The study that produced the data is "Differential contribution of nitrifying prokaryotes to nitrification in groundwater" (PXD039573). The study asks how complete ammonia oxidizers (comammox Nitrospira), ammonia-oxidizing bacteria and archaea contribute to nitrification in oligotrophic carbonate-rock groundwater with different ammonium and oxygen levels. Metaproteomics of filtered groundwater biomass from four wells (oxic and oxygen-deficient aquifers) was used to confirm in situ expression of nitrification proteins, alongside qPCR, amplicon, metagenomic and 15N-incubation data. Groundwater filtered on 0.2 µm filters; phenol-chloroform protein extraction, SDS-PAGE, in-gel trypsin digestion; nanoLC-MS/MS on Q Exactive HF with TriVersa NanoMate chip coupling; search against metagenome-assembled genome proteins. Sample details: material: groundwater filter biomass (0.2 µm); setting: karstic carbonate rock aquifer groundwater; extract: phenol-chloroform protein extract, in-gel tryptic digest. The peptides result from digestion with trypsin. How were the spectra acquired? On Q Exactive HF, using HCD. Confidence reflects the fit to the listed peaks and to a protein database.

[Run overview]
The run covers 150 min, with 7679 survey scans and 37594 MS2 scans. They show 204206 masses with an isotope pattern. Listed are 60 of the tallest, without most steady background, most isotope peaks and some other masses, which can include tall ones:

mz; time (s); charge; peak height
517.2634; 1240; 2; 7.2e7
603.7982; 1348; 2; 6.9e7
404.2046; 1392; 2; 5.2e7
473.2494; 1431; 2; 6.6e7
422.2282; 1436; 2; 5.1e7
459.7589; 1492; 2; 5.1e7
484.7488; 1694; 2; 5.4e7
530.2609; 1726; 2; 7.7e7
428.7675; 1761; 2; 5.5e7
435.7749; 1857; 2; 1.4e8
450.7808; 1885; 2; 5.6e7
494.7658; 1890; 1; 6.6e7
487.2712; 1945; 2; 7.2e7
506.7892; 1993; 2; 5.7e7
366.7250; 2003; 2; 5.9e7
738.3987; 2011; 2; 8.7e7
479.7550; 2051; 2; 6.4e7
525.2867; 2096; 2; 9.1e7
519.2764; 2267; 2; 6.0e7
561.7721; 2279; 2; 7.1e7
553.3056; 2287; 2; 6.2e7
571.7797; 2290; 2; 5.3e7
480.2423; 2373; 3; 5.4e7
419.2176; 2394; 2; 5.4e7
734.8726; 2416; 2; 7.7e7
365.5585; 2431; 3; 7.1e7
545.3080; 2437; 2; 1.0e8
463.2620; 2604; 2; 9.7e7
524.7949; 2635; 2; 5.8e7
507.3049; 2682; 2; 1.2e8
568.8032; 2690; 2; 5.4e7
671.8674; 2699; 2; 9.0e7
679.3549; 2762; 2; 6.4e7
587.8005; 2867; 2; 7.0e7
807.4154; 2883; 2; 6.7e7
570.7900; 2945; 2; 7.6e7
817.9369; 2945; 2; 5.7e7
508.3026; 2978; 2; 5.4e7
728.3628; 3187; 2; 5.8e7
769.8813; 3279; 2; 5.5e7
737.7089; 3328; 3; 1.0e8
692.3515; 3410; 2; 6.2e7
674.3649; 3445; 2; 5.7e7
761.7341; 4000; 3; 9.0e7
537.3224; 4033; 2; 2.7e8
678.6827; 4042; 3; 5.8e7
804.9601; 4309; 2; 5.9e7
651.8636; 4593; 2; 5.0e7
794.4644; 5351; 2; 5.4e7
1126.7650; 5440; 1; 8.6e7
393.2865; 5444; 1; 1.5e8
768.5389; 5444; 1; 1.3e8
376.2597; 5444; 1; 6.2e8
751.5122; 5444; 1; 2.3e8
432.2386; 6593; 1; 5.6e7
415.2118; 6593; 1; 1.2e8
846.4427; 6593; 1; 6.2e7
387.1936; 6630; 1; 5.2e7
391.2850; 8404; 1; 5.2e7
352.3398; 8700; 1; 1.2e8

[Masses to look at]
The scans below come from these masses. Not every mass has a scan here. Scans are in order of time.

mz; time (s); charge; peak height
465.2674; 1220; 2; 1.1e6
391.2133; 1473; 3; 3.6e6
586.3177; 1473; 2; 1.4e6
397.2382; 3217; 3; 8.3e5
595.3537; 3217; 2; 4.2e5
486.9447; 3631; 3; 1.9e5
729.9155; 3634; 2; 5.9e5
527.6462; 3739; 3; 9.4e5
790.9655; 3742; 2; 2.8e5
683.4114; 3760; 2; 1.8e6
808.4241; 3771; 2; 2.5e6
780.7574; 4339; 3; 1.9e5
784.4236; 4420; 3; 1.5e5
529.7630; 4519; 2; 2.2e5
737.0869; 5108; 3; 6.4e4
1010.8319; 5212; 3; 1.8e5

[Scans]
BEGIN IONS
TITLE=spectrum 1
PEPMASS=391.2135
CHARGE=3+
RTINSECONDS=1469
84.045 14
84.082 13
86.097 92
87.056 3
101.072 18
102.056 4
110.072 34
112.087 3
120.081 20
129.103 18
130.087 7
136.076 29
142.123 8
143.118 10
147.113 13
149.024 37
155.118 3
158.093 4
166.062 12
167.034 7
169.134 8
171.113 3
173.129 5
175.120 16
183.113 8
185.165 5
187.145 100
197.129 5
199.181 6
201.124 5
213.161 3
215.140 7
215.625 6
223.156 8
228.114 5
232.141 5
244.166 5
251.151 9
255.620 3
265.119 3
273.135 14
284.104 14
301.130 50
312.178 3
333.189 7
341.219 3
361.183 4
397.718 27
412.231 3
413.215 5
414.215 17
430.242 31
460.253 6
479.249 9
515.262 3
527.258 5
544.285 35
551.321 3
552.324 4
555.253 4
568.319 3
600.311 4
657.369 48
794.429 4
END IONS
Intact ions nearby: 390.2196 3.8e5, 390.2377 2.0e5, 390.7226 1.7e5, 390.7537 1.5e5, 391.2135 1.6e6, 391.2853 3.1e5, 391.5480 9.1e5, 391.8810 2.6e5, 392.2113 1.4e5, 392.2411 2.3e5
Proposed sequence: TIYHINPTGR
Estimated confidence: secure, 99%
What each peak is: {"L/I immonium": 86.097, "N immonium": 87.056, "H immonium": 110.072, "R-NH3 immonium": 112.087, "Y immonium": 136.076, "y1-NH3": 158.093, "y1": 175.120, "a2": 187.145, "b2-H2O": 197.129, "b2": 215.140, "y4^2+": 215.625, "int HI-CO": 223.156, "y2": 232.141, "int HI": 251.151, "int YH-CO": 273.135, "int YH": 301.130, "y3": 333.189, "y7^2+": 397.718, "y4-H2O": 412.231, "y4-NH3": 413.215, "int IYH": 414.215, "y4": 430.242, "y8^2+": 479.249, "b4": 515.262, "y5-NH3": 527.258, "y5": 544.285, "y6": 657.369, "y7": 794.429}

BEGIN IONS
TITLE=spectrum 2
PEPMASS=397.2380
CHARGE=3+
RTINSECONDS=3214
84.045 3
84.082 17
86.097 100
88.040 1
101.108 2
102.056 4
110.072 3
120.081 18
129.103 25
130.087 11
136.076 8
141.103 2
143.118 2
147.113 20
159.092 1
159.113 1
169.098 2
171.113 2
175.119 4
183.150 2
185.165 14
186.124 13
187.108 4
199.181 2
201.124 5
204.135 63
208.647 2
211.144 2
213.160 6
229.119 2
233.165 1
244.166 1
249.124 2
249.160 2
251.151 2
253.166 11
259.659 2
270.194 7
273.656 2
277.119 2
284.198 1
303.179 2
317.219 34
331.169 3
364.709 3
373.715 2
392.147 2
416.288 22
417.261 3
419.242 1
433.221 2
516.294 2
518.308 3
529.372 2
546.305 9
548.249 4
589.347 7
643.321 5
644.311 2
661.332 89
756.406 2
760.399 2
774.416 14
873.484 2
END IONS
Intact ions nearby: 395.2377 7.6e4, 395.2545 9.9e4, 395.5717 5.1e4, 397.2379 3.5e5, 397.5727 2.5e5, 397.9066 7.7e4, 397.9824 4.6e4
Proposed sequence: IRFEDIVIGK
Estimated confidence: secure, 99%
What each peak is: {"E-H2O immonium": 84.045, "K-NH3 immonium": 84.082, "L/I immonium": 86.097, "D immonium": 88.040, "K immonium": 101.108, "E immonium": 102.056, "F immonium": 120.081, "y1-H2O": 129.103, "y1-NH3": 130.087, "int IG-CO": 143.118, "y1": 147.113, "y3^2+": 159.113, "int IG": 171.113, "int IV-CO": 185.165, "y2-H2O": 186.124, "y2-NH3": 187.108, "int DI-CO": 201.124, "y2": 204.135, "y4^2+": 208.647, "int IV": 213.160, "int DI": 229.119, "int FE-CO": 249.124, "b2-NH3": 253.166, "b2": 270.194, "b4^2+": 273.656, "int FE": 277.119, "y3": 317.219, "b5^2+": 331.169, "int FED": 392.147, "y4": 416.288, "b3": 417.261, "int RFE": 433.221, "a4": 518.308, "y5": 529.372, "b4": 546.305, "int RFED": 548.249, "b5-H2O": 643.321, "b5-NH3": 644.311, "b5": 661.332, "b6-H2O": 756.406, "b6": 774.416, "b7": 873.484}

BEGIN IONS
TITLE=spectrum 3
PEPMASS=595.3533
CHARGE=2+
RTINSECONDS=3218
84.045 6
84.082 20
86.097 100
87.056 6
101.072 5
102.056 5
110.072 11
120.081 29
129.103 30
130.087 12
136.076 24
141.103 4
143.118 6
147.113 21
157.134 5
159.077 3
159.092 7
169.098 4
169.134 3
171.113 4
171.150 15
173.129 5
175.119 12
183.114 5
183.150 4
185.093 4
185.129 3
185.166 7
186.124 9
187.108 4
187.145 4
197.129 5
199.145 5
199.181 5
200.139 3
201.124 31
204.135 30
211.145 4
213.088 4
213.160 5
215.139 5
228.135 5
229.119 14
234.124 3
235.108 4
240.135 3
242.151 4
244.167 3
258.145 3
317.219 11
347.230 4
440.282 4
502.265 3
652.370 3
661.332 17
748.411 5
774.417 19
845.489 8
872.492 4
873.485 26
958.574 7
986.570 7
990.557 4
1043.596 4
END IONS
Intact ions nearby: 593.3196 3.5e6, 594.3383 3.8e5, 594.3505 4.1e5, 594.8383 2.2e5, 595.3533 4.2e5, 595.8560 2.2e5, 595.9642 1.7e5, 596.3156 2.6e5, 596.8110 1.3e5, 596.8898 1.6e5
The same neutral mass as scan 2, at another charge and at about the same time. The peaks in common include scan 2's b5, b6, b7, y1, y2 and y3.
Proposed sequence: IRFEDIVIGK
Estimated confidence: secure, 98%
What each peak is: {"E-H2O immonium": 84.045, "K-NH3 immonium": 84.082, "L/I immonium": 86.097, "E immonium": 102.056, "F immonium": 120.081, "y1-H2O": 129.103, "y1-NH3": 130.087, "int IG-CO": 143.118, "y1": 147.113, "int IG": 171.113, "int IV-CO": 185.166, "y2-H2O": 186.124, "y2-NH3": 187.108, "int DI-CO": 201.124, "y2": 204.135, "int IV": 213.160, "int DI": 229.119, "y3": 317.219, "b5": 661.332, "b6": 774.417, "a7": 845.489, "b7": 873.485, "a8": 958.574, "b8": 986.570, "b9": 1043.596}

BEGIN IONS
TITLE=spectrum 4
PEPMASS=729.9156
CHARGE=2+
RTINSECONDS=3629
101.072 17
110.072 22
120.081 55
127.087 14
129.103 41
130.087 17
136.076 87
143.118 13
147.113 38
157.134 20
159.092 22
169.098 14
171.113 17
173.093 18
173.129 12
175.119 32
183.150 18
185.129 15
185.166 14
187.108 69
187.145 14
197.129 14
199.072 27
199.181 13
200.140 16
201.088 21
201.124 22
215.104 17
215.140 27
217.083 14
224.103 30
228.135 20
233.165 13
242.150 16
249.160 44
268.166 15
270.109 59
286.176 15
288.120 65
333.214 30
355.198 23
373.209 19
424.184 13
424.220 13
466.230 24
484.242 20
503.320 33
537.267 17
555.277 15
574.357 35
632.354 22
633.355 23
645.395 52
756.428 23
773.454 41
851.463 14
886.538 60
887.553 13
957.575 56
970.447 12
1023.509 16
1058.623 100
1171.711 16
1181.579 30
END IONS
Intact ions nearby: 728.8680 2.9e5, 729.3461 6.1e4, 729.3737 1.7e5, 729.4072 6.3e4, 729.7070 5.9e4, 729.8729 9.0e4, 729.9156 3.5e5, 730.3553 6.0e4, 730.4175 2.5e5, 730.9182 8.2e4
Proposed sequence: ESAITALQAAGLSVK
Estimated confidence: secure, 99%
What each peak is: {"Q immonium": 101.072, "y1-H2O": 129.103, "y1-NH3": 130.087, "int GL-CO": 143.118, "y1": 147.113, "int AI-CO": 157.134, "int SV-H2O": 169.098, "int GL": 171.113, "int TA": 173.093, "int LS-CO": 173.129, "int AI": 185.129, "int SV": 187.108, "int IT-CO": 187.145, "int IT-H2O": 197.129, "b2-H2O": 199.072, "int LS": 201.124, "int IT": 215.140, "b2": 217.083, "int LQ": 242.150, "int AIT-H2O": 268.166, "b3-H2O": 270.109, "int AIT": 286.176, "b3": 288.120, "y3": 333.214, "int SAIT": 373.209, "b5-H2O": 484.242, "y5": 503.320, "b6-H2O": 555.277, "y6": 574.357, "y7": 645.395, "y8-NH3": 756.428, "y8": 773.454, "y9": 886.538, "y10": 957.575, "y11": 1058.623, "y12": 1171.711}

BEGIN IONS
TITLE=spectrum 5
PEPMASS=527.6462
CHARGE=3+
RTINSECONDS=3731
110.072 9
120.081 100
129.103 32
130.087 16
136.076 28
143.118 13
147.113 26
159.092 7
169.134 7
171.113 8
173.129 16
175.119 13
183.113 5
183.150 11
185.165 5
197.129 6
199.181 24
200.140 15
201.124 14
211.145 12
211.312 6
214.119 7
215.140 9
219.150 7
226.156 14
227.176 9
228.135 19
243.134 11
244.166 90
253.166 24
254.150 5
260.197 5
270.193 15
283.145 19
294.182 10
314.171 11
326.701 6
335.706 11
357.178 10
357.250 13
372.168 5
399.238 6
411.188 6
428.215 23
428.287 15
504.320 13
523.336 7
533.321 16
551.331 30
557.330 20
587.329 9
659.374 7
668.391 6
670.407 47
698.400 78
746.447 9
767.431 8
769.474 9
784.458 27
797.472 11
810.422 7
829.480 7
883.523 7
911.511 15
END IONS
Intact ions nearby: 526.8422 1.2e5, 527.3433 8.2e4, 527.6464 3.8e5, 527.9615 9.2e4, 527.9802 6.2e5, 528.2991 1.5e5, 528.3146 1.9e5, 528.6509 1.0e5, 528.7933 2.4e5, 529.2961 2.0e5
Proposed sequence: IRPPSFVNLEALPK
Estimated confidence: secure, 99%
What each peak is: {"F immonium": 120.081, "y1-H2O": 129.103, "y1-NH3": 130.087, "y1": 147.113, "b3-H2O^2+": 175.119, "int LP-CO": 183.150, "int NL-CO": 200.140, "int LP": 211.145, "int VN": 214.119, "int LE-CO": 215.140, "y2-H2O": 226.156, "int NL": 228.135, "int LE": 243.134, "y2": 244.166, "b2-NH3": 253.166, "b2": 270.193, "int LEA": 314.171, "int NLE": 357.178, "y3": 357.250, "b7^2+": 399.238, "int NLEA": 428.215, "y4": 428.287, "a5": 523.336, "b5-H2O": 533.321, "b5": 551.331, "y5": 557.330, "a6": 670.407, "b6": 698.400, "y7-NH3": 767.431, "a7": 769.474, "y7": 784.458, "b7": 797.472, "y8": 883.523, "b8": 911.511}

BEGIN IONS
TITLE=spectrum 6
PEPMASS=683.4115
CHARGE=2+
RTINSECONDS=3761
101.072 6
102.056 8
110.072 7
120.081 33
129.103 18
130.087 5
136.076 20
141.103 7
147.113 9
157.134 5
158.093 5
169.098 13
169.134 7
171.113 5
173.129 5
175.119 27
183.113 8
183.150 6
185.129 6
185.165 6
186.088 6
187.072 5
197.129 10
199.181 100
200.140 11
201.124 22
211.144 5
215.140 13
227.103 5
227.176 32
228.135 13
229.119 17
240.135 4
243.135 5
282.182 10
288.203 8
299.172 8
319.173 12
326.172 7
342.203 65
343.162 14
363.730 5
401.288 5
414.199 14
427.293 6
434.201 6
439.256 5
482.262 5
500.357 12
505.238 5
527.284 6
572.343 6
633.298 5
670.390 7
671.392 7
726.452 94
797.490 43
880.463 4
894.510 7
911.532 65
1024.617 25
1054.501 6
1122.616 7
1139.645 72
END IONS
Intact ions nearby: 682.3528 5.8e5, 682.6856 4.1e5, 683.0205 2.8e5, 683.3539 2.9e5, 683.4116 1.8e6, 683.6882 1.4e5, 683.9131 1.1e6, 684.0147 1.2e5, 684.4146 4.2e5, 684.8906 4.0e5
Proposed sequence: LIDLNAPEVIIR
Estimated confidence: secure, 99%
What each peak is: {"E immonium": 102.056, "int AP-CO": 141.103, "y1-NH3": 158.093, "int AP": 169.098, "y1": 175.119, "int NA": 186.088, "a2": 199.181, "int LN-CO": 200.140, "int ID-CO": 201.124, "int PE": 227.103, "b2": 227.176, "int LN": 228.135, "int ID": 229.119, "y2": 288.203, "int LNA": 299.172, "int PEV": 326.172, "b3": 342.203, "int DLN": 343.162, "y6^2+": 363.730, "y3": 401.288, "int DLNA": 414.199, "int PEVI": 439.256, "y4": 500.357, "y6": 726.452, "y7": 797.490, "y8-NH3": 894.510, "y8": 911.532, "y9": 1024.617, "y10-NH3": 1122.616, "y10": 1139.645}

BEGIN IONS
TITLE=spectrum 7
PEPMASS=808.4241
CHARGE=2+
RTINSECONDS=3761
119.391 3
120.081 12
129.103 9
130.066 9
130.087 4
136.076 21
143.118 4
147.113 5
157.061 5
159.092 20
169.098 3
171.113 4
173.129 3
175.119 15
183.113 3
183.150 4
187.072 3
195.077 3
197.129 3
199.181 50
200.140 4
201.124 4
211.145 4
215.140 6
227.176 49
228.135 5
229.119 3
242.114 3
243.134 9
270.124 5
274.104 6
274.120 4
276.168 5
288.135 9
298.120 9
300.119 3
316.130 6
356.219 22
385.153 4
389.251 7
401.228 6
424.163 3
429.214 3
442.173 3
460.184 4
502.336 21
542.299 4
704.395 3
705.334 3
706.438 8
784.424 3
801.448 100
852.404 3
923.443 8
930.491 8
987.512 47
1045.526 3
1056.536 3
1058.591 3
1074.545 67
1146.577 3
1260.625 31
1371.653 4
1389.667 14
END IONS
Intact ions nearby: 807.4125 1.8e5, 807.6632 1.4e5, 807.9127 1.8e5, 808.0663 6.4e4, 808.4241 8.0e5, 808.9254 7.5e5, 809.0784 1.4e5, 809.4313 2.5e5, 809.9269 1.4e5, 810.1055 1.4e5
Proposed sequence: LLEWSGEPSDILTR
Estimated confidence: secure, 99%
What each peak is: {"W immonium": 159.092, "y1": 175.119, "int GE": 187.072, "int LT-H2O": 197.129, "a2": 199.181, "int DI-CO": 201.124, "int LT": 215.140, "b2": 227.176, "int DI": 229.119, "int LE": 243.134, "int SGE": 274.104, "int WS": 274.120, "y2": 276.168, "int EW-CO": 288.135, "int EW-H2O": 298.120, "int PSD": 300.119, "int EW": 316.130, "b3": 356.219, "y3": 389.251, "y7^2+": 401.228, "int LEW": 429.214, "int EWSG": 460.184, "y4": 502.336, "b4": 542.299, "y6": 704.395, "y7-NH3": 784.424, "y7": 801.448, "y8": 930.491, "y9": 987.512, "y10-H2O": 1056.536, "y10": 1074.545, "y11": 1260.625, "y12-H2O": 1371.653, "y12": 1389.667}

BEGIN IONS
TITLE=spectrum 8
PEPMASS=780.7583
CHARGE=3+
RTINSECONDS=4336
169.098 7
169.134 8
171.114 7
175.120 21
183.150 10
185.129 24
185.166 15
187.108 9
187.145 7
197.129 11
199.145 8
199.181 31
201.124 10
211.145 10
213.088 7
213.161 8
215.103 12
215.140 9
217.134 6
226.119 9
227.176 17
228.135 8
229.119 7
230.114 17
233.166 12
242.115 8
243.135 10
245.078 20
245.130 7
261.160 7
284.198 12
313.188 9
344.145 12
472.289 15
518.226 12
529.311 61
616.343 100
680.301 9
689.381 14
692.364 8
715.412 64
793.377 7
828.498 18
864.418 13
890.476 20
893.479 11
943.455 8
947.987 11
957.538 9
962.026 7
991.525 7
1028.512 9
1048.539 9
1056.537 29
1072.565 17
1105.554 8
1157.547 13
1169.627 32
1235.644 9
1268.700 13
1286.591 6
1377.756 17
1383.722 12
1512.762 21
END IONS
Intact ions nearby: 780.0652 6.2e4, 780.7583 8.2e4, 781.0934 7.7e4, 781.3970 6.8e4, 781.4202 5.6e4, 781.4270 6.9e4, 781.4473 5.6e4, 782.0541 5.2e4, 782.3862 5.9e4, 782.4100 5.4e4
Proposed sequence: IIEGLTHEYIVDELVSGPVTR
Estimated confidence: secure, 99%
What each peak is: {"int VS-H2O": 169.098, "int PV-CO": 169.134, "int GL": 171.114, "y1": 175.120, "int IV-CO": 185.166, "int VS": 187.108, "int LT-CO": 187.145, "int PV": 197.129, "a2": 199.181, "int VT": 201.124, "int IV": 213.161, "int VD": 215.103, "int LT": 215.140, "b2": 227.176, "y4-NH3^2+": 228.135, "int SGP": 242.115, "int IE": 243.135, "int DE": 245.078, "int VDE": 344.145, "y4": 472.289, "y5": 529.311, "y6": 616.343, "b12^2+": 692.364, "y7": 715.412, "y8": 828.498, "b8": 893.479, "y9": 957.538, "y19-H2O^2+": 1048.539, "b9": 1056.537, "y10": 1072.565, "b10": 1169.627, "b11": 1268.700, "b12": 1383.722, "b13": 1512.762}

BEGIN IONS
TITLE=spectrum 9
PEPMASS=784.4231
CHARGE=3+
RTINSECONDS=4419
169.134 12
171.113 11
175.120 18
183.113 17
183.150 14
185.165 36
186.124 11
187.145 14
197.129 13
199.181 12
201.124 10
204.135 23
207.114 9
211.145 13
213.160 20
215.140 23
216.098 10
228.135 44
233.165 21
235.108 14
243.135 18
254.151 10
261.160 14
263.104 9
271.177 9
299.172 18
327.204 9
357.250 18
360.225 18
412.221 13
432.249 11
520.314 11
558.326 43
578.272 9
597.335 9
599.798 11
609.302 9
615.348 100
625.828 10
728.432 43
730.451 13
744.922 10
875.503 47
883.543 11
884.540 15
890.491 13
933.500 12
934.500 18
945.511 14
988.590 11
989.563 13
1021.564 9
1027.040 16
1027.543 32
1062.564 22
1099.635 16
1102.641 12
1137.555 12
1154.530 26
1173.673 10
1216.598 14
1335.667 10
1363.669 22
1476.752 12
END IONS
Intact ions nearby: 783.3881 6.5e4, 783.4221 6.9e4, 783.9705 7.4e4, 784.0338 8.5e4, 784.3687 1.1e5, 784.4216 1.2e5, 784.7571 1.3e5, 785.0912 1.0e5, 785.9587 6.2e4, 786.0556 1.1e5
Proposed sequence: AGVAYEDRPIGSFIFLGPTGVGK
Estimated confidence: secure, 99%
What each peak is: {"int VA": 171.113, "int PI-CO": 183.150, "y2-H2O": 186.124, "y2": 204.135, "int AY-CO": 207.114, "int PI": 211.145, "b3": 228.135, "int FI-CO": 233.165, "int AY": 235.108, "int FI": 261.160, "a4": 271.177, "b4": 299.172, "y4": 360.225, "int PTGVG": 412.221, "y6": 558.326, "y7-H2O": 597.335, "b12-H2O^2+": 599.798, "y7": 615.348, "y8": 728.432, "y9": 875.503, "y18^2+": 945.511, "y10": 988.590, "y19^2+": 1027.040, "y19^2+ iso1": 1027.543, "y20^2+": 1062.564, "b12": 1216.598, "a13": 1335.667, "b13": 1363.669, "b14": 1476.752}

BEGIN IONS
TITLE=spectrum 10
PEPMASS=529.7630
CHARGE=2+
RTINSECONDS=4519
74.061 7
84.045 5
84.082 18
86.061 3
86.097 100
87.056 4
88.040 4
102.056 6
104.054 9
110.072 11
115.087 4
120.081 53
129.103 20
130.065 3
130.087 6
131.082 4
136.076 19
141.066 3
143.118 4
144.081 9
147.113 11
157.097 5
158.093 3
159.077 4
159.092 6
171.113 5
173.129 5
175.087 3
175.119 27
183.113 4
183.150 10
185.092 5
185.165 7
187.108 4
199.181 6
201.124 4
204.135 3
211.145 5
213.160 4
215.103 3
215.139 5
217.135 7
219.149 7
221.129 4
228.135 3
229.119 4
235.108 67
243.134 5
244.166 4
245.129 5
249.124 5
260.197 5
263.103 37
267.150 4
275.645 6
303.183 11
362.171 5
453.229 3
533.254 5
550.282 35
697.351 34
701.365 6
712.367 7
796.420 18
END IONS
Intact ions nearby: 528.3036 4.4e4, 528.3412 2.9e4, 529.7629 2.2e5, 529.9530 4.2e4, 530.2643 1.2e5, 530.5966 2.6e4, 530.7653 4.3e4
Proposed sequence: DFVFPMFR
Estimated confidence: favoured, 80%
Alternatives: anything else [outside chance, 20%]
What each peak is: {"a1": 88.040, "M immonium": 104.054, "F immonium": 120.081, "y1-NH3": 158.093, "y1": 175.119, "int FP-CO": 217.135, "a2": 235.108, "int FP": 245.129, "b2": 263.103, "y4^2+": 275.645, "b3": 362.171, "y3": 453.229, "y4-NH3": 533.254, "y4": 550.282, "y5": 697.351, "y6": 796.420}

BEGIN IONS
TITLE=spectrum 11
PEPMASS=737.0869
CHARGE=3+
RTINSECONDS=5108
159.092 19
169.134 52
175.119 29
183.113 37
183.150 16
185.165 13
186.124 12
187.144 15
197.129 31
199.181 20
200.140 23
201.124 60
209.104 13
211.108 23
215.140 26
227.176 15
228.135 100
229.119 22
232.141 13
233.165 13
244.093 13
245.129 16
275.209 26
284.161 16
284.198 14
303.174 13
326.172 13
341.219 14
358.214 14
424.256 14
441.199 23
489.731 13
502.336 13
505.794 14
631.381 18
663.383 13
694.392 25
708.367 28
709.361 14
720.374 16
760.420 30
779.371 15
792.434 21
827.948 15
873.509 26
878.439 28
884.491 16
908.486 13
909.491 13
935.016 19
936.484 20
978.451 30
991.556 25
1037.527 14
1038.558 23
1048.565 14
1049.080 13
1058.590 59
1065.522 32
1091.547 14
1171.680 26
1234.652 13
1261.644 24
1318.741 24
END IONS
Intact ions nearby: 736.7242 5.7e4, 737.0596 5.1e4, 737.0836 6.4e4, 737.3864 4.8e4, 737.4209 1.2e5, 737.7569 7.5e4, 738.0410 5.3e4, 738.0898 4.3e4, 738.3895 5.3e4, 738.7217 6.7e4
Proposed sequence: LNLTIAHQFIGQLEENIKK
Estimated confidence: secure, 99%
What each peak is: {"a2": 200.140, "b2-NH3": 211.108, "b2": 228.135, "y2": 275.209, "b3": 341.219, "b4-H2O": 424.256, "y4": 502.336, "y5": 631.381, "y6": 760.420, "y13^2+": 792.434, "y14^2+": 827.948, "y7": 873.509, "y15^2+": 884.491, "y16^2+": 935.016, "y17^2+": 991.556, "b9": 1038.558, "y18^2+": 1048.565, "y9": 1058.590, "y10": 1171.680, "y11": 1318.741}

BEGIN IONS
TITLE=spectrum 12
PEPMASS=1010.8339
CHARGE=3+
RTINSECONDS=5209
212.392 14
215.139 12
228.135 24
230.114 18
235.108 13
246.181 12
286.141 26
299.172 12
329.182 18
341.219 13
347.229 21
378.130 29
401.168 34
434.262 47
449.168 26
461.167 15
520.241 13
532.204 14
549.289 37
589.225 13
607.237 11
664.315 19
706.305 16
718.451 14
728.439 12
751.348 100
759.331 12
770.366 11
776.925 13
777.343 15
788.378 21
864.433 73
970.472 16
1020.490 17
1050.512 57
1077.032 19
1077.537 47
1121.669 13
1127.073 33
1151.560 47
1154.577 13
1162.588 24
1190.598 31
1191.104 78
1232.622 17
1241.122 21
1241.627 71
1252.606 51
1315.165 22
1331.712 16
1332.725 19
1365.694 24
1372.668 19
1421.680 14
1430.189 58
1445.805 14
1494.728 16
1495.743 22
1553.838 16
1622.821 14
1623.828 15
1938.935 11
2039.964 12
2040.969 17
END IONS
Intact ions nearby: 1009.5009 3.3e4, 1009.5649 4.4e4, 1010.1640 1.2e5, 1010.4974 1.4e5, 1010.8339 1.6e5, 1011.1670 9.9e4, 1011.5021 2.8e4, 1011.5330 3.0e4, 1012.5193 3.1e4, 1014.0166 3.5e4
Proposed sequence: ELLLSGDPTNSTNIAYEAIDKHAQSWR isolated at M+1
Estimated confidence: outside chance, 30%
Alternatives: ELLLSGDPTNSTNIAYEAIDKHAQ[Deamidated]SWR [outside chance, 15%]; WAAAAGQAVADHAFDIVYRHATGTMSVGR isolated at M+1 [outside chance, 5%]; ELLLSGDPTNSTN[Deamidated]IAYEAIDKHAQSWR [outside chance, 5%]; anything else [uncertain, 45%]
What each peak is (top candidate): {"a2": 215.139, "y20^2+": 1151.560}

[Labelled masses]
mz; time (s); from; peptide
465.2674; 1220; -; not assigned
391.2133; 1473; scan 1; TIYHINPTGR
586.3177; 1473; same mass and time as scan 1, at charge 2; TIYHINPTGR
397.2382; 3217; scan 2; IRFEDIVIGK
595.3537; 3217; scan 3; IRFEDIVIGK
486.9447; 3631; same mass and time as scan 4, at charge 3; ESAITALQAAGLSVK
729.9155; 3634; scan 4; ESAITALQAAGLSVK
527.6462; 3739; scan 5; IRPPSFVNLEALPK
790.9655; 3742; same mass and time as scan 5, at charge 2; IRPPSFVNLEALPK
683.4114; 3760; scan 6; LIDLNAPEVIIR
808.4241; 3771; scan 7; LLEWSGEPSDILTR
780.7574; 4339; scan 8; IIEGLTHEYIVDELVSGPVTR
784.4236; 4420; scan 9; AGVAYEDRPIGSFIFLGPTGVGK
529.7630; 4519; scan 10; DFVFPMFR (uncertain)
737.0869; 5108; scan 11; LNLTIAHQFIGQLEENIKK
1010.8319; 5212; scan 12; ELLLSGDPTNSTNIAYEAIDKHAQSWR isolated at M+1 (only a guess)